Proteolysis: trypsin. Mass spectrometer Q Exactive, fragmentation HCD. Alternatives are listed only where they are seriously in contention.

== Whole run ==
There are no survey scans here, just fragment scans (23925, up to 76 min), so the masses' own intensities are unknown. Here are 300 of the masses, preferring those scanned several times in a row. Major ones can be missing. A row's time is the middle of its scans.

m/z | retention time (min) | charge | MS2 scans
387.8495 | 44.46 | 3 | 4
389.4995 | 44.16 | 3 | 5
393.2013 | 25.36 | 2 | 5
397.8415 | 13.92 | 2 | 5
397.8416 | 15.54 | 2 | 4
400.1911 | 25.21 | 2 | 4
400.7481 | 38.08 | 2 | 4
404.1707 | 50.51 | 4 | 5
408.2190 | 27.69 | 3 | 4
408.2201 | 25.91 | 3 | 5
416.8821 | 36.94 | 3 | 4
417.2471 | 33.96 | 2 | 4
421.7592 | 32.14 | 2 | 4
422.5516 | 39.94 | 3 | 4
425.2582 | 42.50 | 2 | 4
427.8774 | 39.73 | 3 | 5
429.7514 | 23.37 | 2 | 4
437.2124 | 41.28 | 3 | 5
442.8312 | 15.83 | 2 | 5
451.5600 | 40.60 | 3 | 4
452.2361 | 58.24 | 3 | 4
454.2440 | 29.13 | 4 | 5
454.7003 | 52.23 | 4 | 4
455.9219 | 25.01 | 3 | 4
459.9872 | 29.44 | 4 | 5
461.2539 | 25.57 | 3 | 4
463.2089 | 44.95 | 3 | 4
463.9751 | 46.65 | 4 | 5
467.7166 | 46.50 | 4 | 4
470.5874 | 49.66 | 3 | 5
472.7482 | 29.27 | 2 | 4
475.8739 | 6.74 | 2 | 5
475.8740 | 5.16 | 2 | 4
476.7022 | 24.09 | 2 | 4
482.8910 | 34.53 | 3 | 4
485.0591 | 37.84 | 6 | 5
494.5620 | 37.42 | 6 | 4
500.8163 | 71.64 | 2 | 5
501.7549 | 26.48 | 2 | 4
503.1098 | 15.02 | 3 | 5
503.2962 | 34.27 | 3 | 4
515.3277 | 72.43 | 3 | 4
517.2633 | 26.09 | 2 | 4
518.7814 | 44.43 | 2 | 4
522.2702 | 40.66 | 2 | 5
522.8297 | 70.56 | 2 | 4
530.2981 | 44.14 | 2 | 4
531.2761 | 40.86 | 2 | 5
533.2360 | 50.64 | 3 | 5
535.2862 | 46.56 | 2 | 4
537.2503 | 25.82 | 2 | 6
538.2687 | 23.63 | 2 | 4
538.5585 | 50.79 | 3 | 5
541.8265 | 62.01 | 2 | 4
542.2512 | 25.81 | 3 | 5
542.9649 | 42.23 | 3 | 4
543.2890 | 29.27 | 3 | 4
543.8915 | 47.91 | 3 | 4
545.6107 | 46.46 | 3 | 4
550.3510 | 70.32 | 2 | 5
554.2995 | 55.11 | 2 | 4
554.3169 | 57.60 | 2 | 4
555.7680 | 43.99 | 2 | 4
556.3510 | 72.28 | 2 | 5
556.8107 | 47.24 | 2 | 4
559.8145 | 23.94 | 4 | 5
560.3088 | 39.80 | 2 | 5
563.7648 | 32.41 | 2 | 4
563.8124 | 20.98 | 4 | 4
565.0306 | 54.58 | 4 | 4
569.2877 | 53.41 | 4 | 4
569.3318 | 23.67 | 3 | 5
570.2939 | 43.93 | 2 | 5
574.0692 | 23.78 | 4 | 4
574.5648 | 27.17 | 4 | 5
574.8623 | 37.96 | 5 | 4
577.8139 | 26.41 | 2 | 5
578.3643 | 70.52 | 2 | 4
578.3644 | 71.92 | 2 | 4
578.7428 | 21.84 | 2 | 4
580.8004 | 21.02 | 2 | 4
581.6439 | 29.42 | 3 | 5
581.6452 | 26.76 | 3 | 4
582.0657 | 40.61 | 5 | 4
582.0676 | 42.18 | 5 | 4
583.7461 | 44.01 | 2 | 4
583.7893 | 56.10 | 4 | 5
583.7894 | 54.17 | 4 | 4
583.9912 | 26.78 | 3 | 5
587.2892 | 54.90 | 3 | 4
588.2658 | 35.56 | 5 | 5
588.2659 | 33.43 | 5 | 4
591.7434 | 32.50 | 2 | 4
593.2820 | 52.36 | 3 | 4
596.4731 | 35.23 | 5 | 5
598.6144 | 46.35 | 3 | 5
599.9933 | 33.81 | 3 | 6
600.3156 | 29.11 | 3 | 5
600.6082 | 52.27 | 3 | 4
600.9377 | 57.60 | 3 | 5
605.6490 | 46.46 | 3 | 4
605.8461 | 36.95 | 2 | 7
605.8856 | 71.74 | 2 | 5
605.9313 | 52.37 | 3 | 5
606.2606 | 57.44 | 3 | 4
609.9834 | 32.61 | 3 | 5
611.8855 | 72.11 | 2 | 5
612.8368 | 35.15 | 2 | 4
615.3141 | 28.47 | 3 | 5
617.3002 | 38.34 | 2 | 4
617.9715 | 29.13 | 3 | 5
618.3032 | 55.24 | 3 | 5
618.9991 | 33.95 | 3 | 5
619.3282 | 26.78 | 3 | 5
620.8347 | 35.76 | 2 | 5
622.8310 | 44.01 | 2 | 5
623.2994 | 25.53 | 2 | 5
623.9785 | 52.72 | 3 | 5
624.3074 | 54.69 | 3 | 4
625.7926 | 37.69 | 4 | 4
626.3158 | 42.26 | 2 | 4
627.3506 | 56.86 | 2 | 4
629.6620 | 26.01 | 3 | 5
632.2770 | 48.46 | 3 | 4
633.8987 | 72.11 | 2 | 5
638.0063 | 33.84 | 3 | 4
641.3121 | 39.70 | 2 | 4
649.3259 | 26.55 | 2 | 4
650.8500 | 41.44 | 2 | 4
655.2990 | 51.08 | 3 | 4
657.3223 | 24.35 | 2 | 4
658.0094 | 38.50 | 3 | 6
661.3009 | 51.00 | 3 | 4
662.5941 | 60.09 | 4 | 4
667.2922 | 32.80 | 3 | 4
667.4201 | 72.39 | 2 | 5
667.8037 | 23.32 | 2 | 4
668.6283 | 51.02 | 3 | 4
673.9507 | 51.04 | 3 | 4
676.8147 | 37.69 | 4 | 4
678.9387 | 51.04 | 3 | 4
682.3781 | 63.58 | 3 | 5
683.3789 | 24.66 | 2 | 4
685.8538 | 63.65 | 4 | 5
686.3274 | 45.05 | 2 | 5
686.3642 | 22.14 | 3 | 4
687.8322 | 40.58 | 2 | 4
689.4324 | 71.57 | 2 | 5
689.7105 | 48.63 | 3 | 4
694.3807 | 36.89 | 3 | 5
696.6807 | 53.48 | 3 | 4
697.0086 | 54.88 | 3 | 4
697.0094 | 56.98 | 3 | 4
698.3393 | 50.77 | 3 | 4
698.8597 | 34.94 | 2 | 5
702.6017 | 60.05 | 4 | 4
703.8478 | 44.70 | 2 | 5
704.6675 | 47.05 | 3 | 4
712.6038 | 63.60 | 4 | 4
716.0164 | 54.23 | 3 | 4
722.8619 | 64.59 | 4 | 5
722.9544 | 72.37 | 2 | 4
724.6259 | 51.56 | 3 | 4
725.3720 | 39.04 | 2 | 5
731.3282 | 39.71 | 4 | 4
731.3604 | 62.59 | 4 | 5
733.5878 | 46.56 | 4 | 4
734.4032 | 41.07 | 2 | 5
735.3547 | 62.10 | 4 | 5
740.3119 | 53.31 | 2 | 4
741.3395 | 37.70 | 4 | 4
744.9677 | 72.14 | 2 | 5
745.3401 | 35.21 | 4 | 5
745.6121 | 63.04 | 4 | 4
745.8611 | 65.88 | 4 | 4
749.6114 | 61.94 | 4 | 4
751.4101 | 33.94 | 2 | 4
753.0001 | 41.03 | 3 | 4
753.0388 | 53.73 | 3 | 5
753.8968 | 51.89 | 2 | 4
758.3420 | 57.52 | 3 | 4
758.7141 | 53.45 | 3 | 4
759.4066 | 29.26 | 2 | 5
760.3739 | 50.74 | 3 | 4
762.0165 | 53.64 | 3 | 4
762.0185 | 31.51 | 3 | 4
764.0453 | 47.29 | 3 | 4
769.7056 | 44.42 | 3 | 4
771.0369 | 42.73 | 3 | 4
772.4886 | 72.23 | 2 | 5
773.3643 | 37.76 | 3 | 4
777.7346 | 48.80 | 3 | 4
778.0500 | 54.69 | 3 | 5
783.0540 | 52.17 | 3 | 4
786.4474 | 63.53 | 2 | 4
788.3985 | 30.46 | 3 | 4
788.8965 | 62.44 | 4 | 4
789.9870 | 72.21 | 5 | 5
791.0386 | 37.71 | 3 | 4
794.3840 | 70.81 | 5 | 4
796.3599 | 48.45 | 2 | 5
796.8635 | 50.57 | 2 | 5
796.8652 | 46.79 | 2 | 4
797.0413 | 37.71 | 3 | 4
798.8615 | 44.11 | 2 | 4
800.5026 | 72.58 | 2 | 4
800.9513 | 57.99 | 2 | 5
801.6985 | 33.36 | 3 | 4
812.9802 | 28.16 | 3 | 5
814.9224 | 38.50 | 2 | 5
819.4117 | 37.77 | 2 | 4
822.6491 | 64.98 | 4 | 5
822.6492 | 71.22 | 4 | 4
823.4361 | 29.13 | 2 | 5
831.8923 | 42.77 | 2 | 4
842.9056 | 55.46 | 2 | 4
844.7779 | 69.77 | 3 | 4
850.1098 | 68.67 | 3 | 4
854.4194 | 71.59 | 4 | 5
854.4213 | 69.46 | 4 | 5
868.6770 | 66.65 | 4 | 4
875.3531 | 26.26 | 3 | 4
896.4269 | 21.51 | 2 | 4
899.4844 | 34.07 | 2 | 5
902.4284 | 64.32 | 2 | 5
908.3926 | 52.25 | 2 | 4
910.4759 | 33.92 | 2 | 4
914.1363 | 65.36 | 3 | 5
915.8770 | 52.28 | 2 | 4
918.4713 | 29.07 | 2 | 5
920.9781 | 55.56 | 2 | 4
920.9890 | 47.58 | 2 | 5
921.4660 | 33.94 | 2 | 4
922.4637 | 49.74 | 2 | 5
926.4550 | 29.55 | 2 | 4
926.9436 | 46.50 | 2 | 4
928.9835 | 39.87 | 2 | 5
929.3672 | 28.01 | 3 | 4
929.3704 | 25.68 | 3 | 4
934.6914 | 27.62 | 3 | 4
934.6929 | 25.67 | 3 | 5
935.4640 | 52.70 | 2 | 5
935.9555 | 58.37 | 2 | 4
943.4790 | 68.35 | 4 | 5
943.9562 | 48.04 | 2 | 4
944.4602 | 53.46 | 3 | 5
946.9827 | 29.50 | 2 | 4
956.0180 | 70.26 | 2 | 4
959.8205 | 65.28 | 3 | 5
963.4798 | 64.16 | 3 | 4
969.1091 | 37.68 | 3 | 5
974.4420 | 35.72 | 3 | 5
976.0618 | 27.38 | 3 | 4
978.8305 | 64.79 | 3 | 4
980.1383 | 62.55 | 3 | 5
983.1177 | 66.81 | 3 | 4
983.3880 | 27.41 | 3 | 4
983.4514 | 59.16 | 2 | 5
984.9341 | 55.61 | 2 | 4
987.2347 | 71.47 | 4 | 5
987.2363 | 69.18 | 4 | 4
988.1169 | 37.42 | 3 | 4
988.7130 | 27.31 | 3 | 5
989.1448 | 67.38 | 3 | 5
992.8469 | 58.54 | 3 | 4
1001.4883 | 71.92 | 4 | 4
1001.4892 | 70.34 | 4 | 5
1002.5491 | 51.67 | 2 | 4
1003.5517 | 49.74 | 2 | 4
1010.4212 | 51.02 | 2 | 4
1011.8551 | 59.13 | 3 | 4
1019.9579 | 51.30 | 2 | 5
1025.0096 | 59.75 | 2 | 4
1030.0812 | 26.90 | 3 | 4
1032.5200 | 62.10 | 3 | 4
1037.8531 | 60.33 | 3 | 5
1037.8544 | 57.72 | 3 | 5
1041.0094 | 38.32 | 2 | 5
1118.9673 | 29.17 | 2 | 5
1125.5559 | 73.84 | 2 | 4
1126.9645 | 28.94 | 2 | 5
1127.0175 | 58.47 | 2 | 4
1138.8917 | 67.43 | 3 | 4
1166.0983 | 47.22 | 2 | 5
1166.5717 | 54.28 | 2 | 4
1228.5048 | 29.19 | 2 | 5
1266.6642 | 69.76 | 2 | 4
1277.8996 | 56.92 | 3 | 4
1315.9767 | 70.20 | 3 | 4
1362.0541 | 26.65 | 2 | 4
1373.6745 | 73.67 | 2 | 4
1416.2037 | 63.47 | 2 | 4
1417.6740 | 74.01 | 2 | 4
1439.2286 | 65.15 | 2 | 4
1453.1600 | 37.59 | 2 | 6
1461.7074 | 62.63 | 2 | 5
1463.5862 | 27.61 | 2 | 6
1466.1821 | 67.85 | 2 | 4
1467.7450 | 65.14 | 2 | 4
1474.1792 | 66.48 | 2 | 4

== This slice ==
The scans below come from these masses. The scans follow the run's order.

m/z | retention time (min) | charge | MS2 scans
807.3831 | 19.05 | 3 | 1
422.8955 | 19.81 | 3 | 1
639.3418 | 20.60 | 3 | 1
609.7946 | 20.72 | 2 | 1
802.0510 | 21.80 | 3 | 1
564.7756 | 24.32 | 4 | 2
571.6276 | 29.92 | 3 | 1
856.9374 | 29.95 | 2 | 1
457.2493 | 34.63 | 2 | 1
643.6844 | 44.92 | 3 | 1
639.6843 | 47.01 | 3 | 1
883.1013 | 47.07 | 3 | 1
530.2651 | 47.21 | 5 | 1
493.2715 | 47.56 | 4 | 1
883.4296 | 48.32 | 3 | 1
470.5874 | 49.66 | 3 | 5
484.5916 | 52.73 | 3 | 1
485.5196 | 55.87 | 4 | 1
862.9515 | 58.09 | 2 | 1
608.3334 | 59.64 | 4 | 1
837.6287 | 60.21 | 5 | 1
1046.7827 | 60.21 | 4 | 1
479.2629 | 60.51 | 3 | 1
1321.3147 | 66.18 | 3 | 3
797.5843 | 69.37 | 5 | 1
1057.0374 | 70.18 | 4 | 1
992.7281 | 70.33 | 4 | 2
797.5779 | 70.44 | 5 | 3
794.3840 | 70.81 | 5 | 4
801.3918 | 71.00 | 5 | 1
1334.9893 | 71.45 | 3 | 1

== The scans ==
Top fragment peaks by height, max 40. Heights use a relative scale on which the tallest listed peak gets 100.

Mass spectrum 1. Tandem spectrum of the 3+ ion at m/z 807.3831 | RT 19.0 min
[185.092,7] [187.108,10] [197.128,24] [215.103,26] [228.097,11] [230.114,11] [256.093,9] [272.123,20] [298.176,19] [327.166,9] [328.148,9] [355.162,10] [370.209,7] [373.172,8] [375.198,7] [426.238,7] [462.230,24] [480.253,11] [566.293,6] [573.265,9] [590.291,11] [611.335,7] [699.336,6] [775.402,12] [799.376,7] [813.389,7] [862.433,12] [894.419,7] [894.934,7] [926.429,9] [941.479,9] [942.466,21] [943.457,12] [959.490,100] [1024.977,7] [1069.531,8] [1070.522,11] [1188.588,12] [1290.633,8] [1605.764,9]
Matched peaks: 375.20 -> y3; 462.23 -> y4; 590.29 -> y5; 775.40 -> y6; 862.43 -> y7; 959.49 -> y8; 480.25 -> y8^2; 1188.59 -> y10; 926.43 -> y16^2; 215.10 -> b2; 272.12 -> b3; 373.17 -> b4; 573.27 -> y5-NH3; 941.48 -> y8-H2O; 942.47 -> y8-NH3; 1069.53 -> y9-H2O; 1070.52 -> y9-NH3; 355.16 -> b4-H2O; 187.11 -> a2; 185.09 -> internal PS; 197.13 -> internal PV; 230.11 -> internal TQ; 298.18 -> internal TPV; 327.17 -> internal TQP; 370.21 -> internal PSK(cam); 426.24 -> internal PVTQ; 699.34 -> internal PSK(cam)QSN
Sequence: VDGTPVTQGM(ox)ETTQPSK(cam)QSNNK (90%)

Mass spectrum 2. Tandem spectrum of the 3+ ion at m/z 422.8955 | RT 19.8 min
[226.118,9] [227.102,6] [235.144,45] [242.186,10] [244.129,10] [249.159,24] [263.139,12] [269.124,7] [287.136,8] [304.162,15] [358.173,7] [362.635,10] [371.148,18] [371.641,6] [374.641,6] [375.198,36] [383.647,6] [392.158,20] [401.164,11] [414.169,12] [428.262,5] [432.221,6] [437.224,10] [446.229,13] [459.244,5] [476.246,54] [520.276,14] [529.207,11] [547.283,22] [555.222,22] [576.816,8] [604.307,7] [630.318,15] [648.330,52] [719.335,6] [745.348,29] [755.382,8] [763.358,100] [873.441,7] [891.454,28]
Matched peaks: 304.16 -> y2; 375.20 -> y3; 476.25 -> y4; 547.28 -> y5; 648.33 -> y6; 763.36 -> y7; 891.45 -> y8; 446.23 -> y8^2; 263.14 -> b2; 287.14 -> y2-NH3; 358.17 -> y3-NH3; 630.32 -> y6-H2O; 745.35 -> y7-H2O; 873.44 -> y8-H2O; 437.22 -> y8-H2O^2; 235.14 -> a2; 242.19 -> internal LK; 244.13 -> internal KD; 520.28 -> internal YLKD
Sequence: VYLKDTATAER (99%)

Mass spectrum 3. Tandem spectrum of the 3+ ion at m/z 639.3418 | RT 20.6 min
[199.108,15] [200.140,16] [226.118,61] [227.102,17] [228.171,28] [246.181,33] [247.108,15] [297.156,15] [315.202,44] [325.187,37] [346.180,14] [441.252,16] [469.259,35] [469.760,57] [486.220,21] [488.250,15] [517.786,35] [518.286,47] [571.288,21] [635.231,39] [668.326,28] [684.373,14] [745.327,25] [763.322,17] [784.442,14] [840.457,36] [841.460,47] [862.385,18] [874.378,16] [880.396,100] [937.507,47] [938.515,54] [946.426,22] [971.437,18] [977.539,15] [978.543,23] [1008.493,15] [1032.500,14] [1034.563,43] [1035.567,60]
Matched peaks: none made
Sequence: none found

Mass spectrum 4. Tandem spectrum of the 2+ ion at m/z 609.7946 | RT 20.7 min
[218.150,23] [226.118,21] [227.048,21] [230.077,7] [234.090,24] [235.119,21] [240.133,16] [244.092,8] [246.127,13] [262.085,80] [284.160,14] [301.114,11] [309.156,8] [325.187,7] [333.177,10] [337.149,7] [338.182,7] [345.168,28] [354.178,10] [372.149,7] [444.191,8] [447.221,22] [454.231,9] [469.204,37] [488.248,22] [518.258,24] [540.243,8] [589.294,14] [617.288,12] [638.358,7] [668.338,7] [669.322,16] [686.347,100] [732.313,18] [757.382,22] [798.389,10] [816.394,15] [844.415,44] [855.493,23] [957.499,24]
Matched peaks: 218.15 -> y2; 333.18 -> y3; 447.22 -> y4; 518.26 -> y5; 589.29 -> y6; 686.35 -> y7; 757.38 -> y8; 844.42 -> y9; 957.50 -> y10; 262.09 -> b2; 668.34 -> y7-H2O; 669.32 -> y7-NH3; 444.19 -> b4-H2O; 234.09 -> a2; 230.08 -> internal ND; 240.13 -> internal APA; 301.11 -> internal AND; 354.18 -> internal PAAN; 372.15 -> internal AAND; 469.20 -> internal PAAND; 540.24 -> internal PAANDA
Sequence: TC(cam)LSAPAANDAK (99%)

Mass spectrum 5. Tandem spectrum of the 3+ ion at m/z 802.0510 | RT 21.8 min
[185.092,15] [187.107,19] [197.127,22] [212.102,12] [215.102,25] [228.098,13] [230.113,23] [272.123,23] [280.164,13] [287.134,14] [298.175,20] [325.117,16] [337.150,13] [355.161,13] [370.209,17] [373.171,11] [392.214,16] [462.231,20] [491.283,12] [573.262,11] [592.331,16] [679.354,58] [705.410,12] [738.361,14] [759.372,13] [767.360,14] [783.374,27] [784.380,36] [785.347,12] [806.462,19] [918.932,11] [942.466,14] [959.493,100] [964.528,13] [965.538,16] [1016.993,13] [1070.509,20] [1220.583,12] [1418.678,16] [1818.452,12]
Matched peaks: 462.23 -> y4; 959.49 -> y8; 1418.68 -> y12; 215.10 -> b2; 272.12 -> b3; 373.17 -> b4; 573.26 -> y5-NH3; 287.13 -> y5-NH3^2; 942.47 -> y8-NH3; 1070.51 -> y9-NH3; 355.16 -> b4-H2O; 187.11 -> a2; 280.16 -> internal TPV-H2O; 298.18 -> internal TPV; 370.21 -> internal PSK(cam)
Sequence: VDGTPVTQGMETTQPSK(cam)QSNNK (40%)

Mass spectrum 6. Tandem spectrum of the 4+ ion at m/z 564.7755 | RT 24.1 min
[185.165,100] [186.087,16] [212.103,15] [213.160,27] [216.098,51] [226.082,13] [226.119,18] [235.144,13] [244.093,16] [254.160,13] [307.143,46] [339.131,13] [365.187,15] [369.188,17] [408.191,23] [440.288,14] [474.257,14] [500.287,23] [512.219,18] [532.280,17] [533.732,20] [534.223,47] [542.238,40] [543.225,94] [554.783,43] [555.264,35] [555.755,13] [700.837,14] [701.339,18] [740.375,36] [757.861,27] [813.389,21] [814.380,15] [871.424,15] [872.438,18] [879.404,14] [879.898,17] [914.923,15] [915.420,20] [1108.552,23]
Matched peaks: 307.14 -> y2; 408.19 -> y3; 555.26 -> y4; 740.38 -> y6; 1108.55 -> y9; 554.78 -> y9^2; 700.84 -> y11^2; 757.86 -> y12^2; 879.40 -> y14^2; 914.92 -> y15^2; 213.16 -> b2; 701.34 -> b12^2; 185.17 -> a2; 186.09 -> internal NA; 216.10 -> internal TN; 226.08 -> internal NE-H2O; 244.09 -> internal NE; 254.16 -> internal PR; 369.19 -> internal PRN(deam); 879.90 -> y14^2 13C; 915.42 -> y15^2 13C
Sequence: VITNANENYEPRN(deam)GKFTC(cam)K (95%)

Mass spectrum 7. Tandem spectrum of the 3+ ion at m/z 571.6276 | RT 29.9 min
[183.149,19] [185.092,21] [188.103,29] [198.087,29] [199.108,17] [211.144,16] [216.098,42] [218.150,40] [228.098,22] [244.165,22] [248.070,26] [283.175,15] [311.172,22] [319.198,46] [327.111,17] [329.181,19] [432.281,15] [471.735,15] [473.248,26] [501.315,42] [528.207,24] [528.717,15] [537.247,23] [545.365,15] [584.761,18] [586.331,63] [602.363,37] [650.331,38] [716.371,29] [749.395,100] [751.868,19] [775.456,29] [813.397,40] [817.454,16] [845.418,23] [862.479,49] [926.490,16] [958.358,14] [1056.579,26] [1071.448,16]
Matched peaks: 218.15 -> y2; 319.20 -> y3; 432.28 -> y4; 545.37 -> y5; 775.46 -> y7; 751.87 -> y14^2; 211.14 -> b2; 584.76 -> b11^2; 183.15 -> a2
Sequence: LPSC(cam)AQGSHTELLTAK (90%)
Looks chimeric with: NTLYLQM(ox)SR, charge 2, m/z 571.29; its peaks: 216.10 -> b2; 329.18 -> b3; 537.25 -> y4; 650.33 -> y5; 813.40 -> y6

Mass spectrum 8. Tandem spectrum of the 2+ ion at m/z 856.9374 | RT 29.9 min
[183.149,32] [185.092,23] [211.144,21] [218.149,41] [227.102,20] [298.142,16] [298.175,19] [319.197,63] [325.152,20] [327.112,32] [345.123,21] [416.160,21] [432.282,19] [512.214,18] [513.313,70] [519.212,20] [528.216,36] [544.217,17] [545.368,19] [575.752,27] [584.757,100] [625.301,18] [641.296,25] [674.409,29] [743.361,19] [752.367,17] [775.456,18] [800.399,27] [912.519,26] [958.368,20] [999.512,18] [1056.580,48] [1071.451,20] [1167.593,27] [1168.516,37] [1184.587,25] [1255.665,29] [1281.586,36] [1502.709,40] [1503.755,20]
The same neutral mass as scan 7, in a different charge state and at about the same time. Shared peaks include scan 7's b2, b11^2, y2, y3, y4, y5 and y7.
Matched peaks: 218.15 -> y2; 319.20 -> y3; 432.28 -> y4; 545.37 -> y5; 674.41 -> y6; 775.46 -> y7; 912.52 -> y8; 1056.58 -> y10; 1255.67 -> y12; 1502.71 -> y14; 800.40 -> y15^2; 211.14 -> b2; 298.18 -> b3; 1168.52 -> b11; 584.76 -> b11^2; 1281.59 -> b12; 641.30 -> b12^2; 1167.59 -> y11-NH3; 743.36 -> y14-NH3^2; 575.75 -> b11-H2O^2; 183.15 -> a2; 185.09 -> internal PS; 327.11 -> internal PSC(cam)-H2O; 345.12 -> internal PSC(cam); 416.16 -> internal PSC(cam)A; 544.22 -> internal PSC(cam)AQ
Sequence: LPSC(cam)AQGSHTELLTAK (99%)

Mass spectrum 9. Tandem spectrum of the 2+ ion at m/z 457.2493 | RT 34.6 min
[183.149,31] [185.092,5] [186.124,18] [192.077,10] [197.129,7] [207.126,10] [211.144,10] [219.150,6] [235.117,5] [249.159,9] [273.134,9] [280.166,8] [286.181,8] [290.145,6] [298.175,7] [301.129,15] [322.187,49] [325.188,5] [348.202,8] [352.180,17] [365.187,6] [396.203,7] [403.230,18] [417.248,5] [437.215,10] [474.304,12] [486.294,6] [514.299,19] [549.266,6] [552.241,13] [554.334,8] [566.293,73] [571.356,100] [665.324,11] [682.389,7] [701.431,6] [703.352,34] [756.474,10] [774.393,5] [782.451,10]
Matched peaks: 290.15 -> y2; 403.23 -> y3; 566.29 -> y4; 703.35 -> y5; 352.18 -> y5^2; 774.39 -> y6; 211.14 -> b2; 348.20 -> b3; 549.27 -> y4-NH3; 183.15 -> a2
Sequence: (+26)-LAHYIDR (90%)

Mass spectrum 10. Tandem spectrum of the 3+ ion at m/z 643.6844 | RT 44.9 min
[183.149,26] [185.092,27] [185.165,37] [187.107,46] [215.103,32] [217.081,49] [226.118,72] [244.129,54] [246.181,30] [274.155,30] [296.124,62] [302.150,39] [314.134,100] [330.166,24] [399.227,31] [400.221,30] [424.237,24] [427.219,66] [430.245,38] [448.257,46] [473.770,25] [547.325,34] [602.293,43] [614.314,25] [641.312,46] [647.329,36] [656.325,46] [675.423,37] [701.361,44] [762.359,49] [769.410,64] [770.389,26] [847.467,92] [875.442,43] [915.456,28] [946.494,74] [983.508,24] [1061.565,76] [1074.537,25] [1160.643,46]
Matched peaks: 246.18 -> y2; 448.26 -> y3; 547.33 -> y4; 675.42 -> y5; 847.47 -> y7; 424.24 -> y7^2; 473.77 -> y8^2; 1061.57 -> y9; 1160.64 -> y10; 215.10 -> b2; 656.33 -> b6; 769.41 -> b7; 983.51 -> b9; 430.25 -> y3-H2O; 187.11 -> a2; 296.12 -> internal PSE-H2O; 314.13 -> internal PSE; 330.17 -> internal SEI; 400.22 -> internal VGDK; 427.22 -> internal PSEI; 641.31 -> internal PSEIVD
Sequence: VDKPSEIVDVGDKVW(ox)VK (90%)

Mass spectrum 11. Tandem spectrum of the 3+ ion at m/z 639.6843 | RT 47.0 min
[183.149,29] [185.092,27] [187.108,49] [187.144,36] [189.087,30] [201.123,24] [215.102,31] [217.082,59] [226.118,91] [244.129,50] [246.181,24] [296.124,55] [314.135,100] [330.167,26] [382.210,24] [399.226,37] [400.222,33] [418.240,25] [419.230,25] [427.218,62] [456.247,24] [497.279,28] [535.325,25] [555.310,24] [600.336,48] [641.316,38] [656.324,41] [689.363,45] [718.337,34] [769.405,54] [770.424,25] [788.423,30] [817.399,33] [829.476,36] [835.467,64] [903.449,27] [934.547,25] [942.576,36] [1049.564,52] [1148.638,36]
Compared with scan 10, this peptide measures about 12.00 Da lighter. Recurring here: that scan's b2, b6, b7 and y2. Shifted by that mass, divided by the ion's charge: that scan's y4 to 535.33, y7 to 835.47, y7^2 to 418.24, y9 to 1049.56, y10 to 1148.64.
Matched peaks: 246.18 -> y2; 535.33 -> y4; 835.47 -> y7; 418.24 -> y7^2; 934.55 -> y8; 1049.56 -> y9; 1148.64 -> y10; 215.10 -> b2; 656.32 -> b6; 769.41 -> b7; 419.23 -> y3-NH3; 187.11 -> a2; 296.12 -> internal PSE-H2O; 314.14 -> internal PSE; 330.17 -> internal SEI; 400.22 -> internal VGDK; 427.22 -> internal PSEI; 641.32 -> internal PSEIVD
Sequence: VDKPSEIVDVGDKVW(kyn)VK (90%)

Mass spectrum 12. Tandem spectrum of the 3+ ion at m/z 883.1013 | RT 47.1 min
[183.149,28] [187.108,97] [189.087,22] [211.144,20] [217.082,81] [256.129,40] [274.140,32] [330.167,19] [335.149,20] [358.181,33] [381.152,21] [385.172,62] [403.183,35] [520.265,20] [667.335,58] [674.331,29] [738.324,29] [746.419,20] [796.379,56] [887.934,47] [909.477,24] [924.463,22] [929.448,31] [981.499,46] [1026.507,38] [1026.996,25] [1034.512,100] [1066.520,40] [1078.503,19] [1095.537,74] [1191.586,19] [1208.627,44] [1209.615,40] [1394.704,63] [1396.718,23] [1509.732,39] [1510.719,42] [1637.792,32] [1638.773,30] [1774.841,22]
Matched peaks: 335.15 -> y2; 520.27 -> y3; 667.34 -> y4; 796.38 -> y5; 924.46 -> y6; 981.50 -> y7; 1095.54 -> y8; 1208.63 -> y9; 1394.70 -> y10; 1509.73 -> y11; 1637.79 -> y12; 1774.84 -> y13; 887.93 -> y13^2; 1066.52 -> y16^2; 187.11 -> b2; 274.14 -> b3; 403.18 -> b4; 1078.50 -> y8-NH3; 1191.59 -> y9-NH3; 1034.51 -> y16-CH4SO^2; 256.13 -> b3-H2O; 385.17 -> b4-H2O; 183.15 -> internal LP-CO; 189.09 -> internal SE-CO; 211.14 -> internal LP; 217.08 -> internal SE; 330.17 -> internal SEL; 358.18 -> internal PIM(ox); 381.15 -> internal HQD; 738.32 -> internal PIM(ox)HQD
Sequence: SVSELPIM(ox)HQDWLNGKEFK(cam)C(cam)R (85%)

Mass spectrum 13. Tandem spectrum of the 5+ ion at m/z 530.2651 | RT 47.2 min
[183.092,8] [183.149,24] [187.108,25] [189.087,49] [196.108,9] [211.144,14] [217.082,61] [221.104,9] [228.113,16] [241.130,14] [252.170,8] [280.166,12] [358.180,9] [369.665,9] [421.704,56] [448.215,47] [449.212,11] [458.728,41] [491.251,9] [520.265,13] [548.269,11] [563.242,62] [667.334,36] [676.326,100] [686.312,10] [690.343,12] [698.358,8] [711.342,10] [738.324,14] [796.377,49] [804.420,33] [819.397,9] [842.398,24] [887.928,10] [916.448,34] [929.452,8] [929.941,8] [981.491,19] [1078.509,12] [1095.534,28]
Matched peaks: 520.27 -> y3; 667.33 -> y4; 796.38 -> y5; 981.49 -> y7; 491.25 -> y7^2; 1095.53 -> y8; 548.27 -> y8^2; 819.40 -> y12^2; 887.93 -> y13^2; 711.34 -> y16^3; 187.11 -> b2; 1078.51 -> y8-NH3; 358.18 -> internal PIM(ox); 738.32 -> internal PIM(ox)HQD
Sequence: SVSELPIM(ox)HQDWLNGKEFK(cam)C(cam)R (35%)

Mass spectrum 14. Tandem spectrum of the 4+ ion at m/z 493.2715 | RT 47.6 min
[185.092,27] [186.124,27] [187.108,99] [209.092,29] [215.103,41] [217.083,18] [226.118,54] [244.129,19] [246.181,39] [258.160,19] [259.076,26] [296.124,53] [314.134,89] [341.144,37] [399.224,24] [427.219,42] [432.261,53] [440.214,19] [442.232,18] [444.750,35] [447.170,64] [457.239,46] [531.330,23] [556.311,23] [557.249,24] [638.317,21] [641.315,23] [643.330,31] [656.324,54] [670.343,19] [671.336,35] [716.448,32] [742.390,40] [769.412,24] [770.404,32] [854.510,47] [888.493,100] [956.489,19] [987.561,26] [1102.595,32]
Against scan 10, the neutral mass is about 41.03 Da heavier. Shared peaks include that scan's b2, b6, b7 and y2. Shifted by that mass, divided by the ion's charge: that scan's y5 to 716.45, y7 to 888.49, y7^2 to 444.75, y9 to 1102.60.
Matched peaks: 246.18 -> y2; 432.26 -> y3; 531.33 -> y4; 716.45 -> y5; 888.49 -> y7; 444.75 -> y7^2; 987.56 -> y8; 1102.60 -> y9; 215.10 -> b2; 656.32 -> b6; 769.41 -> b7; 638.32 -> b6-H2O; 187.11 -> a2; 296.12 -> internal PSE-H2O; 314.13 -> internal PSE; 427.22 -> internal PSEI; 442.23 -> internal KPSE; 457.24 -> internal VGDK(cam); 641.32 -> internal PSEIVD
Sequence: VDKPSEIVDVGDK(cam)VWVK (85%)

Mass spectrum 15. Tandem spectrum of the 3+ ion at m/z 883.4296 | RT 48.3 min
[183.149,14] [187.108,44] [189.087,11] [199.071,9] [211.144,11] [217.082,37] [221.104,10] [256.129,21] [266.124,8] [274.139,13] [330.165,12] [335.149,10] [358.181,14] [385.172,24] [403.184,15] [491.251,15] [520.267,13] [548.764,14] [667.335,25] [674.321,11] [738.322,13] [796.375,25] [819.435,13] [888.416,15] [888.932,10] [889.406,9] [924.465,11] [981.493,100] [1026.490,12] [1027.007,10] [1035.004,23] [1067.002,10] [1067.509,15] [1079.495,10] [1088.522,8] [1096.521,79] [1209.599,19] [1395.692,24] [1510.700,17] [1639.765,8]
Matched peaks: 335.15 -> y2; 1096.52 -> y8; 548.76 -> y8^2; 1209.60 -> y9; 1395.69 -> y10; 1510.70 -> y11; 888.42 -> y13^2; 1067.00 -> y16^2; 187.11 -> b2; 274.14 -> b3; 403.18 -> b4; 1079.50 -> y8-NH3; 1035.00 -> y16-CH4SO^2; 256.13 -> b3-H2O; 385.17 -> b4-H2O; 183.15 -> internal LP-CO; 189.09 -> internal SE-CO; 199.07 -> internal SE-H2O; 211.14 -> internal LP; 217.08 -> internal SE; 266.12 -> internal HQ; 330.17 -> internal SEL; 358.18 -> internal PIM(ox); 738.32 -> internal PIM(ox)HQD; 1067.51 -> y16^2 13C
Sequence: SVSELPIM(ox)HQDWLNGKEFK(cm)C(cam)R (35%); or SVSELPIM(ox)HQDWLNGK(cm)EFKC(cam)R (30%)
Too few site-determining ions to place the modification firmly.

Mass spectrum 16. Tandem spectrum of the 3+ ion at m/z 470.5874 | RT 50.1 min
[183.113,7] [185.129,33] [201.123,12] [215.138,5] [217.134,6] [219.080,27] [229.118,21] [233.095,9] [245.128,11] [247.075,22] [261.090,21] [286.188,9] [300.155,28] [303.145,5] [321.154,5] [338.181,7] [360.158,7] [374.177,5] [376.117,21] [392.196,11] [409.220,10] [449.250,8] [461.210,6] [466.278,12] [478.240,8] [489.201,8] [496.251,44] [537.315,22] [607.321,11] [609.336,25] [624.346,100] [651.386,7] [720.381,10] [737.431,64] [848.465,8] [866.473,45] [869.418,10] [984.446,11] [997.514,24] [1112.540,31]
Matched peaks: 466.28 -> y3; 537.32 -> y4; 624.35 -> y5; 737.43 -> y6; 866.47 -> y7; 997.51 -> y8; 1112.54 -> y9; 185.13 -> b2; 286.19 -> y2-NH3; 449.25 -> y3-NH3; 607.32 -> y5-NH3; 848.47 -> y7-H2O; 183.11 -> internal IS-H2O; 201.12 -> internal IS; 219.08 -> internal DM-CO; 229.12 -> internal LD; 233.10 -> internal ME-CO; 247.08 -> internal DM; 261.09 -> internal ME; 300.16 -> internal ALD; 360.16 -> internal LDM; 374.18 -> internal MEI; 376.12 -> internal DME; 461.21 -> internal MEIS; 478.24 -> internal SAYR; 489.20 -> internal LDME
Sequence: LALDMEISAYRK (99%)

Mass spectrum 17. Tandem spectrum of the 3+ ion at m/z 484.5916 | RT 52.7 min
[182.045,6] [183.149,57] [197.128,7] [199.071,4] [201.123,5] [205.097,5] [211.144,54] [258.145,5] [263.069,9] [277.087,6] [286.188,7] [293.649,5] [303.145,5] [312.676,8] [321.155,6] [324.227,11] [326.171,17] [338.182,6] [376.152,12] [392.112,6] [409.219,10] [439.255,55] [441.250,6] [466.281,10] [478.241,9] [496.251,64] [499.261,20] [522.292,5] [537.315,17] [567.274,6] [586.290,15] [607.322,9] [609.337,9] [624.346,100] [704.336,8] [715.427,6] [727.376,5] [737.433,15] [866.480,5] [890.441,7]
Compared with scan 16, this peptide measures about 42.01 Da heavier. Shared peaks include that scan's y3, y4, y5, y6 and y7.
Matched peaks: 466.28 -> y3; 537.32 -> y4; 624.35 -> y5; 312.68 -> y5^2; 737.43 -> y6; 866.48 -> y7; 211.14 -> b2; 324.23 -> b3; 439.26 -> b4; 586.29 -> b5; 286.19 -> y2-NH3; 607.32 -> y5-NH3; 522.29 -> b5-CH4SO; 183.15 -> a2; 201.12 -> internal IS; 263.07 -> internal DM(ox); 277.09 -> internal M(ox)E; 376.15 -> internal LDM(ox); 392.11 -> internal DM(ox)E; 478.24 -> internal SAYR
Sequence: (+26)-LALDM(ox)EISAYRK (90%)

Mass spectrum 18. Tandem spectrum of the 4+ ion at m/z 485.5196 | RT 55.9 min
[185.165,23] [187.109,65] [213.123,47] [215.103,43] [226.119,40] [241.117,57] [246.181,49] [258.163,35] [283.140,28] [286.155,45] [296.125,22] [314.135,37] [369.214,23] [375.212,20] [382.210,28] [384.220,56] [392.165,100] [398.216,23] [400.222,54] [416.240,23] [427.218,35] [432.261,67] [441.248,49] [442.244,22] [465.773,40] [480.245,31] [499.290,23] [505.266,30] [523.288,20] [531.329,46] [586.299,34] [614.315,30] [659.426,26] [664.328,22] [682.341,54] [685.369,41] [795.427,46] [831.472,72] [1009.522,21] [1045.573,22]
Against scan 14, the neutral mass is about 31.01 Da lighter. Recurring here: scan 14's y2, y3 and y4.
Matched peaks: 246.18 -> y2; 432.26 -> y3; 531.33 -> y4; 659.43 -> y5; 831.47 -> y7; 416.24 -> y7^2; 465.77 -> y8^2; 1045.57 -> y9; 523.29 -> y9^2; 241.12 -> b2; 369.21 -> b3; 682.34 -> b6; 795.43 -> b7; 398.22 -> b7^2; 1009.52 -> b9; 505.27 -> b9^2; 685.37 -> y12-NH3^2; 664.33 -> b6-H2O; 213.12 -> a2; 187.11 -> internal VD-CO; 215.10 -> internal VD; 258.16 -> internal VW-CO; 286.16 -> internal VW; 296.13 -> internal PSE-H2O; 314.14 -> internal PSE; 400.22 -> internal VGDK; 427.22 -> internal PSEI
Sequence: (+26)-VDKPSEIVDVGDKVWVK (60%)

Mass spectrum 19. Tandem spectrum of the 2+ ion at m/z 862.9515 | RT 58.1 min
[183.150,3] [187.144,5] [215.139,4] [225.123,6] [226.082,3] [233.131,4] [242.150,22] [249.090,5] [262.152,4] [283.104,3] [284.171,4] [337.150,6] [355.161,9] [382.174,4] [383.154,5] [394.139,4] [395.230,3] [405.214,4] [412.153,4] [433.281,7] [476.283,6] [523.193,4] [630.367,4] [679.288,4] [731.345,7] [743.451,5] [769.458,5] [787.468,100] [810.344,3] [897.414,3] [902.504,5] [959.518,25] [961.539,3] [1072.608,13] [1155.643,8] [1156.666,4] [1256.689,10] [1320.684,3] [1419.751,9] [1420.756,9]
Matched peaks: 262.15 -> y2; 476.28 -> y4; 787.47 -> y7; 902.50 -> y8; 959.52 -> y9; 1072.61 -> y10; 1320.68 -> y12; 242.15 -> b2; 405.21 -> b3; 769.46 -> y7-H2O; 1155.64 -> y11-CH4SO; 1256.69 -> y12-CH4SO; 1419.75 -> y13-CH4SO; 225.12 -> b2-NH3; 187.14 -> internal TL-CO; 215.14 -> internal TL; 249.09 -> internal TM(ox); 412.15 -> internal YTM(ox); 1420.76 -> y13-CH4SO 13C
Sequence: IQYTM(ox)IGDPTLTISR (99%)

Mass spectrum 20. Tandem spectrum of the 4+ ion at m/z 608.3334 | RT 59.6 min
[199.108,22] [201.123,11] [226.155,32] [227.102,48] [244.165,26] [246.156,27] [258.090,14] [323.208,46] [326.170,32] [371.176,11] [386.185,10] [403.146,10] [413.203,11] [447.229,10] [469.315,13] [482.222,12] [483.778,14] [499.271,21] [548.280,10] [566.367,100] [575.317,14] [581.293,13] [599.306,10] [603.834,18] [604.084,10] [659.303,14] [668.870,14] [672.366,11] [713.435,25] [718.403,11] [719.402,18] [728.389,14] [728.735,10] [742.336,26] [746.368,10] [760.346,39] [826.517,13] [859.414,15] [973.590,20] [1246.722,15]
Matched peaks: 244.17 -> y2; 469.32 -> y4; 566.37 -> y5; 713.44 -> y6; 826.52 -> y7; 973.59 -> y8; 1246.72 -> y11; 226.16 -> b2; 386.19 -> b3; 499.27 -> b4; 659.30 -> b5; 760.35 -> b6; 859.41 -> b7; 742.34 -> b6-H2O; 603.83 -> precursor-H2O^4; 199.11 -> internal PE-CO; 201.12 -> internal TV; 227.10 -> internal PE; 258.09 -> internal PC(cam); 323.21 -> internal PPK; 326.17 -> internal VPE; 371.18 -> internal PC(cam)I; 413.20 -> internal PEVS; 599.31 -> internal PEVSSV; 604.08 -> precursor-H2O^4 13C
Sequence: KPC(cam)IC(cam)TVPEVSSVFIFPPKPK (99%)

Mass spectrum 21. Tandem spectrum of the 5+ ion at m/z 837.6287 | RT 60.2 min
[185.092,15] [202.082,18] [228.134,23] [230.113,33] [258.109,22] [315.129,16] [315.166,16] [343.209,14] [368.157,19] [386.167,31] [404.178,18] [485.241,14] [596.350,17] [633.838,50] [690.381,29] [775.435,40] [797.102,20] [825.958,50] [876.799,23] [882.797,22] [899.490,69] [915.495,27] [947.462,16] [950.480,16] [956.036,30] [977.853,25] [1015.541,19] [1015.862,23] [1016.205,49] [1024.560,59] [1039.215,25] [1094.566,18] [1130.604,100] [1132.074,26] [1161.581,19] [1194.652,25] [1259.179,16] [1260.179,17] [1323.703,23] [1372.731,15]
Matched peaks: 343.21 -> y3; 596.35 -> y6; 633.84 -> y13^2; 690.38 -> y14^2; 775.44 -> y16^2; 825.96 -> y17^2; 899.49 -> y18^2; 956.04 -> y19^2; 1024.56 -> y20^2; 1130.60 -> y22^2; 1194.65 -> y23^2; 1259.18 -> y24^2; 1372.73 -> y26^2; 915.50 -> y26^3; 1015.54 -> y28^3; 1039.22 -> y29^3; 404.18 -> b5; 258.11 -> b3-H2O; 315.13 -> b4-H2O; 386.17 -> b5-H2O; 485.24 -> b6-H2O; 202.08 -> internal SN; 228.13 -> internal VQ; 230.11 -> internal TGA
Sequence: SSTGAVTTSNYANWVQEKPDHLFTGLIGGTNNRAPGVPAR (90%)

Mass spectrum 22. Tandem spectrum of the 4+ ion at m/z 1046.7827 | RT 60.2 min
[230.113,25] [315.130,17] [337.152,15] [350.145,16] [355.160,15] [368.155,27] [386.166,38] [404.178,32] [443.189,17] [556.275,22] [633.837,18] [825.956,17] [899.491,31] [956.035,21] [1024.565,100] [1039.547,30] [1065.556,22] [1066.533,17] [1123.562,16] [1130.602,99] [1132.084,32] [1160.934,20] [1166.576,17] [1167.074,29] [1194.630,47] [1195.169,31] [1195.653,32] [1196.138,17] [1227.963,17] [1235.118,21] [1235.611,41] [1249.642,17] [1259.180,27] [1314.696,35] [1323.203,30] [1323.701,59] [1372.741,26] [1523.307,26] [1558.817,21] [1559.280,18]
The same neutral mass as scan 21, at another charge and at about the same time. The peaks in common include that scan's y13^2, y17^2, y18^2, y19^2, y20^2, y22^2, y24^2 and y26^2.
Matched peaks: 633.84 -> y13^2; 825.96 -> y17^2; 899.49 -> y18^2; 956.04 -> y19^2; 1024.57 -> y20^2; 1130.60 -> y22^2; 1259.18 -> y24^2; 1323.20 -> y25^2; 1372.74 -> y26^2; 1227.96 -> y34^3; 404.18 -> b5; 1249.64 -> y13-NH3; 1314.70 -> y25-NH3^2; 315.13 -> b4-H2O; 386.17 -> b5-H2O; 230.11 -> internal TGA; 350.15 -> internal PDH; 1323.70 -> y25^2 13C
Sequence: SSTGAVTTSNYANWVQEKPDHLFTGLIGGTNNRAPGVPAR (90%)

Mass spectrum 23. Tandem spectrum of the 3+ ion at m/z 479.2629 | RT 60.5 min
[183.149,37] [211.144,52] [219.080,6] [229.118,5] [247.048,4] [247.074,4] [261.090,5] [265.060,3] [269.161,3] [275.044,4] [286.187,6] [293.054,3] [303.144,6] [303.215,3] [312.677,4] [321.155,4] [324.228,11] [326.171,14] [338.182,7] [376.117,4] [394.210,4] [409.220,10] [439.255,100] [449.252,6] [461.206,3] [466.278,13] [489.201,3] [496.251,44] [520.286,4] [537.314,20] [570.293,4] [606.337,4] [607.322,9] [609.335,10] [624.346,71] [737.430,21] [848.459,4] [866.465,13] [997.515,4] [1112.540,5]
Compared with scan 17, the neutral mass is about 15.99 Da lighter. Shared peaks include scan 17's b3, b4, y3, y4, y5, y5^2, y6 and y7. Shifted by that mass: that scan's b5 to 570.29.
Matched peaks: 303.22 -> y2; 466.28 -> y3; 537.31 -> y4; 269.16 -> y4^2; 624.35 -> y5; 312.68 -> y5^2; 737.43 -> y6; 866.47 -> y7; 997.52 -> y8; 1112.54 -> y9; 211.14 -> b2; 324.23 -> b3; 439.26 -> b4; 570.29 -> b5; 286.19 -> y2-NH3; 449.25 -> y3-NH3; 520.29 -> y4-NH3; 606.34 -> y5-H2O; 607.32 -> y5-NH3; 848.46 -> y7-H2O; 183.15 -> a2; 219.08 -> internal DM-CO; 229.12 -> internal LD; 247.07 -> internal DM; 261.09 -> internal ME; 376.12 -> internal DME; 461.21 -> internal MEIS; 489.20 -> internal LDME
Sequence: (+26)-LALDMEISAYRK (90%)

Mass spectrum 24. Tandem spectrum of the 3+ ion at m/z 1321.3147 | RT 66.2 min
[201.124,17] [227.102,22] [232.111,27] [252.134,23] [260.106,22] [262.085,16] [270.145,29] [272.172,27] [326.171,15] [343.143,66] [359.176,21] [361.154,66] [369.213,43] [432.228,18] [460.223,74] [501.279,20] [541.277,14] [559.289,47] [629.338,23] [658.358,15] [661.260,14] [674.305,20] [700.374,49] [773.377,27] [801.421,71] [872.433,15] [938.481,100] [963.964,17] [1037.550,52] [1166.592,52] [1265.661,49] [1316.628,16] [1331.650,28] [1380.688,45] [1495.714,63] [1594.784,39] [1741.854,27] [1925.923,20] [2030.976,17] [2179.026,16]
Matched peaks: 272.17 -> y2; 501.28 -> y4; 629.34 -> y5; 700.37 -> y6; 801.42 -> y7; 938.48 -> y8; 1037.55 -> y9; 1166.59 -> y10; 1265.66 -> y11; 1380.69 -> y12; 1495.71 -> y13; 1594.78 -> y14; 1741.85 -> y15; 201.12 -> b2; 361.15 -> b3; 460.22 -> b4; 559.29 -> b5; 658.36 -> b6; 1331.65 -> b12; 1925.92 -> y16-H2O; 343.14 -> b3-H2O; 541.28 -> b5-H2O; 432.23 -> a4; 227.10 -> internal PE; 232.11 -> internal C(cam)V-CO; 260.11 -> internal C(cam)V; 262.09 -> internal TC(cam); 326.17 -> internal PEV; 359.18 -> internal C(cam)VV
Sequence: VTC(cam)VVVDISKDDPEVQFSW(ox)FVDDVEVHTAQTQPR (70%)

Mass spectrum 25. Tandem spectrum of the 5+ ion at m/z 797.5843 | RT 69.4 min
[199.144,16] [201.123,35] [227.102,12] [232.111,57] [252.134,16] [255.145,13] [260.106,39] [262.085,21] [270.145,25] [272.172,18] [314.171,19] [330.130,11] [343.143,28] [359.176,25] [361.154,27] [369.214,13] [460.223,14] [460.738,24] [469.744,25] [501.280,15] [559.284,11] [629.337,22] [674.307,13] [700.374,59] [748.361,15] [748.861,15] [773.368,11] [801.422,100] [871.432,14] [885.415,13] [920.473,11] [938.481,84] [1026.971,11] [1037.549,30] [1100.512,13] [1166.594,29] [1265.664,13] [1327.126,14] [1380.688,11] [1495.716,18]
Matched peaks: none made
Sequence: unknown

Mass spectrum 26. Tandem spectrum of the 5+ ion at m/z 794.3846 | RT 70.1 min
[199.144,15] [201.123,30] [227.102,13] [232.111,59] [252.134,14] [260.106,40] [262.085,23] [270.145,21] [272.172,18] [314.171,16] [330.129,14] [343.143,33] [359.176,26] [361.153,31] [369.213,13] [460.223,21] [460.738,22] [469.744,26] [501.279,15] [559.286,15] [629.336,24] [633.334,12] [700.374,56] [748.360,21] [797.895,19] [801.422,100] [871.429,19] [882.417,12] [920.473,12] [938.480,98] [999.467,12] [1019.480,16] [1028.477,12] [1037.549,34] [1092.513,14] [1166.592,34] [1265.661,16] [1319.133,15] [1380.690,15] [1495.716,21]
Matched peaks: 272.17 -> y2; 501.28 -> y4; 629.34 -> y5; 700.37 -> y6; 801.42 -> y7; 938.48 -> y8; 469.74 -> y8^2; 1037.55 -> y9; 1166.59 -> y10; 1265.66 -> y11; 633.33 -> y11^2; 1380.69 -> y12; 1495.72 -> y13; 748.36 -> y13^2; 797.90 -> y14^2; 871.43 -> y15^2; 201.12 -> b2; 361.15 -> b3; 460.22 -> b4; 559.29 -> b5; 920.47 -> y8-H2O; 460.74 -> y8-H2O^2; 999.47 -> y17-NH3^2; 343.14 -> b3-H2O; 199.14 -> internal VV; 232.11 -> internal C(cam)V-CO; 260.11 -> internal C(cam)V; 262.09 -> internal TC(cam); 314.17 -> internal VVD; 330.13 -> internal VDD; 359.18 -> internal C(cam)VV
Sequence: VTC(cam)VVVDISKDDPEVQFSWFVDDVEVHTAQTQPR plus a sodium ion in place of a proton (+21.982 Da), site not determined (90%)

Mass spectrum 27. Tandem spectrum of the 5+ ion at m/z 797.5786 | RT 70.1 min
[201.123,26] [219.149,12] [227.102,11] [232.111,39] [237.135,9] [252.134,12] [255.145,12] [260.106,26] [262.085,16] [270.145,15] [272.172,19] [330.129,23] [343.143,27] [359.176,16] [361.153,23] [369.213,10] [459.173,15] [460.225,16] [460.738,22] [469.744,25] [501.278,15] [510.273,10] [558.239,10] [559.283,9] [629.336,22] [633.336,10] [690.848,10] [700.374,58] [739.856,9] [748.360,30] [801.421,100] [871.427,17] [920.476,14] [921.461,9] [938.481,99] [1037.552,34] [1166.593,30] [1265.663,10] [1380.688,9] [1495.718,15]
Matched peaks: 272.17 -> y2; 501.28 -> y4; 629.34 -> y5; 700.37 -> y6; 801.42 -> y7; 938.48 -> y8; 469.74 -> y8^2; 1037.55 -> y9; 1166.59 -> y10; 1265.66 -> y11; 633.34 -> y11^2; 1380.69 -> y12; 690.85 -> y12^2; 1495.72 -> y13; 748.36 -> y13^2; 871.43 -> y15^2; 201.12 -> b2; 361.15 -> b3; 460.23 -> b4; 255.15 -> y2-NH3; 920.48 -> y8-H2O; 921.46 -> y8-NH3; 460.74 -> y8-H2O^2; 510.27 -> y9-H2O^2; 343.14 -> b3-H2O; 232.11 -> internal C(cam)V-CO; 237.14 -> internal VH; 260.11 -> internal C(cam)V; 262.09 -> internal TC(cam); 330.13 -> internal VDD; 359.18 -> internal C(cam)VV; 459.17 -> internal DDVE
Sequence: VTC(cam)VVVDISKDDPEVQFSWFVDDVEVHTAQTQPR with a potassium ion in place of a proton (+37.956 Da) (unlocalised) (40%)

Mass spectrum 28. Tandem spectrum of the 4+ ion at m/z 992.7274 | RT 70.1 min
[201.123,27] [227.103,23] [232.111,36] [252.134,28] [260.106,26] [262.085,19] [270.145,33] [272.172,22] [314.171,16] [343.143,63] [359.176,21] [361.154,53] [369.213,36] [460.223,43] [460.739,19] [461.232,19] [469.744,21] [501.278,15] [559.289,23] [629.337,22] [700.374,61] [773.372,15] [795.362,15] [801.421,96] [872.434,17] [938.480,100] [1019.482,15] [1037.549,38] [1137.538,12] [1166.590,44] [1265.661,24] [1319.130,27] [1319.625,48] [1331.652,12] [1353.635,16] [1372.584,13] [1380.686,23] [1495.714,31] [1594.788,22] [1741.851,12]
Same neutral mass as scan 26, at another charge and at about the same time. Shared peaks include scan 26's y7, y8, y8^2, y9, y10, y11, y12 and y13.
Matched peaks: 272.17 -> y2; 501.28 -> y4; 629.34 -> y5; 700.37 -> y6; 801.42 -> y7; 938.48 -> y8; 469.74 -> y8^2; 1037.55 -> y9; 1166.59 -> y10; 1265.66 -> y11; 1380.69 -> y12; 1495.71 -> y13; 1594.79 -> y14; 1741.85 -> y15; 1319.13 -> y22^2; 201.12 -> b2; 361.15 -> b3; 460.22 -> b4; 559.29 -> b5; 1331.65 -> b12; 460.74 -> y8-H2O^2; 461.23 -> y8-NH3^2; 343.14 -> b3-H2O; 232.11 -> internal C(cam)V-CO; 260.11 -> internal C(cam)V; 262.09 -> internal TC(cam); 314.17 -> internal VVD; 359.18 -> internal C(cam)VV; 1319.63 -> y22^2 13C
Sequence: VTC(cam)VVVDISKDDPEVQFSWFVDDVEVHTAQTQPR, carrying a sodium ion in place of a proton (+21.982 Da) at an undetermined site (90%)

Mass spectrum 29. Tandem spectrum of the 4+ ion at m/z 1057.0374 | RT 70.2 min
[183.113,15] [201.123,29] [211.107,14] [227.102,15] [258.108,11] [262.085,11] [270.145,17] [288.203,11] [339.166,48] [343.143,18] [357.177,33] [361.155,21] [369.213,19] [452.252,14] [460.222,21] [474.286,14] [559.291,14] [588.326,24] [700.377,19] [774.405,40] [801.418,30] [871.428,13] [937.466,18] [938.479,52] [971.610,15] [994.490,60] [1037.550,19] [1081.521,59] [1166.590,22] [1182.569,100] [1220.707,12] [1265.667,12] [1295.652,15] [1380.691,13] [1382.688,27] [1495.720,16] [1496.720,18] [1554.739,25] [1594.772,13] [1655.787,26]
Matched peaks: 288.20 -> y2; 474.29 -> y3; 588.33 -> y4; 774.41 -> y5; 937.47 -> y6; 994.49 -> y7; 1081.52 -> y8; 1182.57 -> y9; 1295.65 -> y10; 1382.69 -> y11; 1554.74 -> y13; 1655.79 -> y14; 1166.59 -> y32^3; 357.18 -> b3; 211.11 -> b2-H2O; 339.17 -> b3-H2O; 452.25 -> b4-H2O; 201.12 -> a2; 258.11 -> internal QE; 262.09 -> internal TC(cam)
Sequence: EVQLQESGPSLVKPSQTLSLTC(cam)SVTGDSITSGYWNWIR via the M+1 peak (85%)

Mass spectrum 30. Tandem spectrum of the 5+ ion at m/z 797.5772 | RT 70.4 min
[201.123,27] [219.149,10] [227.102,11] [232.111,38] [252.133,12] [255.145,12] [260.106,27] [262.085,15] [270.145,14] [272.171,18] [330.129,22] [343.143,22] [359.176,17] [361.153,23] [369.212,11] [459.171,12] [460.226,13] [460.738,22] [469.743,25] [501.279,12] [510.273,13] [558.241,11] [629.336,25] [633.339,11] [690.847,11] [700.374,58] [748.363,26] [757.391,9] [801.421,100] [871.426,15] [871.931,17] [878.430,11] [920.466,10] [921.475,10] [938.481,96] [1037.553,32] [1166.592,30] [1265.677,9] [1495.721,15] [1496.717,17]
Matched peaks: 272.17 -> y2; 501.28 -> y4; 629.34 -> y5; 700.37 -> y6; 801.42 -> y7; 938.48 -> y8; 469.74 -> y8^2; 1037.55 -> y9; 1166.59 -> y10; 633.34 -> y11^2; 690.85 -> y12^2; 1495.72 -> y13; 748.36 -> y13^2; 871.43 -> y15^2; 201.12 -> b2; 361.15 -> b3; 460.23 -> b4; 255.15 -> y2-NH3; 920.47 -> y8-H2O; 460.74 -> y8-H2O^2; 510.27 -> y9-H2O^2; 343.14 -> b3-H2O; 232.11 -> internal C(cam)V-CO; 260.11 -> internal C(cam)V; 262.09 -> internal TC(cam); 330.13 -> internal VDD; 359.18 -> internal C(cam)VV; 459.17 -> internal DDVE; 871.93 -> y15^2 13C; 921.48 -> y8-H2O 13C; 1496.72 -> y13 13C
Sequence: VTC(cam)VVVDISKDDPEVQFSWFVDDVEVHTAQTQPR with a calcium ion in place of two protons (+37.947 Da) (unlocalised) (40%)

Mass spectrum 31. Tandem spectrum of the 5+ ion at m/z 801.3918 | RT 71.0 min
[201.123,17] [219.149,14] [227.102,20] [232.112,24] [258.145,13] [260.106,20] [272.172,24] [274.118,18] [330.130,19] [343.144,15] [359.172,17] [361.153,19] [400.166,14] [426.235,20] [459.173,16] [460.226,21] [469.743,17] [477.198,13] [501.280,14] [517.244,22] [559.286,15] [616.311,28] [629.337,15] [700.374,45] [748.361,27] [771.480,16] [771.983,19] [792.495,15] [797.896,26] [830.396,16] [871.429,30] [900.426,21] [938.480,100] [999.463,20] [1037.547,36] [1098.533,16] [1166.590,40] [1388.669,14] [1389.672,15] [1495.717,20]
Matched peaks: 272.17 -> y2; 501.28 -> y4; 629.34 -> y5; 700.37 -> y6; 938.48 -> y8; 469.74 -> y8^2; 1037.55 -> y9; 1166.59 -> y10; 1495.72 -> y13; 748.36 -> y13^2; 797.90 -> y14^2; 871.43 -> y15^2; 258.15 -> b2; 517.24 -> b4; 616.31 -> b5; 1388.67 -> b12; 999.46 -> y17-NH3^2; 400.17 -> b3-H2O; 201.12 -> internal IS; 227.10 -> internal PE; 232.11 -> internal C(cam)V-CO; 260.11 -> internal C(cam)V; 274.12 -> internal SW; 330.13 -> internal VDD; 343.14 -> internal TC(cam)V-H2O; 359.17 -> internal C(cam)VV; 361.15 -> internal TC(cam)V; 459.17 -> internal DDVE; 460.23 -> internal TC(cam)VV; 477.20 -> internal FVDD; 1389.67 -> b12 13C
Sequence: (cam)-VTC(cam)VVVDISKDDPEVQFSWFVDDVEVHTAQTQPR (10%); or VTC(cam)VVVDISK(cam)DDPEVQFSWFVDDVEVHTAQTQPR (10%); or VTC(cam)VVVD(cam)ISKDDPEVQFSWFVDDVEVHTAQTQPR (5%)
Too few site-determining ions to place the modification firmly.

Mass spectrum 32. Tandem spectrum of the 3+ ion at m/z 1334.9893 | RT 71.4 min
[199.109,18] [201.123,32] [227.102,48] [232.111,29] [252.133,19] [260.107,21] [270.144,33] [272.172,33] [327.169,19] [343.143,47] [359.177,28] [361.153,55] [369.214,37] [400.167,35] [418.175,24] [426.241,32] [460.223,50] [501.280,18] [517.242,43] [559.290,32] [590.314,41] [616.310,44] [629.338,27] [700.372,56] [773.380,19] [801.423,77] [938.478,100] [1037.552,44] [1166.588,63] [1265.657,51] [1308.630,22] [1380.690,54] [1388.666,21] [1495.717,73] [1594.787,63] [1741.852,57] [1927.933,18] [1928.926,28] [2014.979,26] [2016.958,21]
Matched peaks: 272.17 -> y2; 501.28 -> y4; 629.34 -> y5; 700.37 -> y6; 801.42 -> y7; 938.48 -> y8; 1037.55 -> y9; 1166.59 -> y10; 1265.66 -> y11; 1380.69 -> y12; 1495.72 -> y13; 1594.79 -> y14; 1741.85 -> y15; 1927.93 -> y16; 2014.98 -> y17; 201.12 -> b2; 361.15 -> b3; 460.22 -> b4; 559.29 -> b5; 773.38 -> b7; 1388.67 -> b12; 343.14 -> b3-H2O; 199.11 -> internal PE-CO; 227.10 -> internal PE; 232.11 -> internal C(cam)V-CO; 260.11 -> internal C(cam)V; 327.17 -> internal TQP; 359.18 -> internal C(cam)VV; 1928.93 -> y16 13C
Sequence: VTC(cam)VVVDISK(cam)DDPEVQFSWFVDDVEVHTAQTQPR (45%); or VTC(cam)VVVDISKD(cam)DPEVQFSWFVDDVEVHTAQTQPR (15%); or VTC(cam)VVVDISKDD(cam)PEVQFSWFVDDVEVHTAQTQPR (15%)
Too few site-determining ions to place the modification firmly.

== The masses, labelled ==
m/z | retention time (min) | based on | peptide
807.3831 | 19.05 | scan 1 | VDGTPVTQGM(ox)ETTQPSK(cam)QSNNK
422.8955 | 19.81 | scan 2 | VYLKDTATAER
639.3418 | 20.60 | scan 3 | unassigned
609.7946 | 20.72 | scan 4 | TC(cam)LSAPAANDAK
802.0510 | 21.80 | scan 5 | VDGTPVTQGMETTQPSK(cam)QSNNK (only a guess)
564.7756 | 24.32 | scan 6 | VITNANENYEPRN(deam)GKFTC(cam)K
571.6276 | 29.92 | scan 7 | LPSC(cam)AQGSHTELLTAK
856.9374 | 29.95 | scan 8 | LPSC(cam)AQGSHTELLTAK
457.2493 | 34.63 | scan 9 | (+26)-LAHYIDR
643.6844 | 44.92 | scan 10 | VDKPSEIVDVGDKVW(ox)VK
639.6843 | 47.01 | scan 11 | VDKPSEIVDVGDKVW(kyn)VK
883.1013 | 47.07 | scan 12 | SVSELPIM(ox)HQDWLNGKEFK(cam)C(cam)R
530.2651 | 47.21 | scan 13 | SVSELPIM(ox)HQDWLNGKEFK(cam)C(cam)R (only a guess)
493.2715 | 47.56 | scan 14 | VDKPSEIVDVGDK(cam)VWVK
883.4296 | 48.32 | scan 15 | SVSELPIM(ox)HQDWLNGKEFK(cm)C(cam)R (only a guess)
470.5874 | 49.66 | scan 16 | LALDMEISAYRK
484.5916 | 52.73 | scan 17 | (+26)-LALDM(ox)EISAYRK
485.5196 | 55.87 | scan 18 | (+26)-VDKPSEIVDVGDKVWVK (uncertain)
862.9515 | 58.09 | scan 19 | IQYTM(ox)IGDPTLTISR
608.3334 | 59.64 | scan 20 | KPC(cam)IC(cam)TVPEVSSVFIFPPKPK
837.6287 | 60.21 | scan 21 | SSTGAVTTSNYANWVQEKPDHLFTGLIGGTNNRAPGVPAR
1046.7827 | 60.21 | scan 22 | SSTGAVTTSNYANWVQEKPDHLFTGLIGGTNNRAPGVPAR
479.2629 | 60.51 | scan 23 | (+26)-LALDMEISAYRK
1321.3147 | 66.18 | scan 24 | VTC(cam)VVVDISKDDPEVQFSW(ox)FVDDVEVHTAQTQPR (uncertain)
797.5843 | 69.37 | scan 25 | unassigned
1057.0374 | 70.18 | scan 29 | EVQLQESGPSLVKPSQTLSLTC(cam)SVTGDSITSGYWNWIR via the M+1 peak
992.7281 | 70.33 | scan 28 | VTC(cam)VVVDISKDDPEVQFSWFVDDVEVHTAQTQPR with a sodium ion in place of a proton (+21.982 Da); the site is not settled
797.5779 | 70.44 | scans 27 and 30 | VTC(cam)VVVDISKDDPEVQFSWFVDDVEVHTAQTQPR with a potassium ion in place of a proton (+37.956 Da); the site is not settled (only a guess)
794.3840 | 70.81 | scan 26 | VTC(cam)VVVDISKDDPEVQFSWFVDDVEVHTAQTQPR, carrying a sodium ion in place of a proton (+21.982 Da) at an undetermined site
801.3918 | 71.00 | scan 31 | (cam)-VTC(cam)VVVDISKDDPEVQFSWFVDDVEVHTAQTQPR (only a guess)
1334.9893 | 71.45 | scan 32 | VTC(cam)VVVDISK(cam)DDPEVQFSWFVDDVEVHTAQTQPR (only a guess)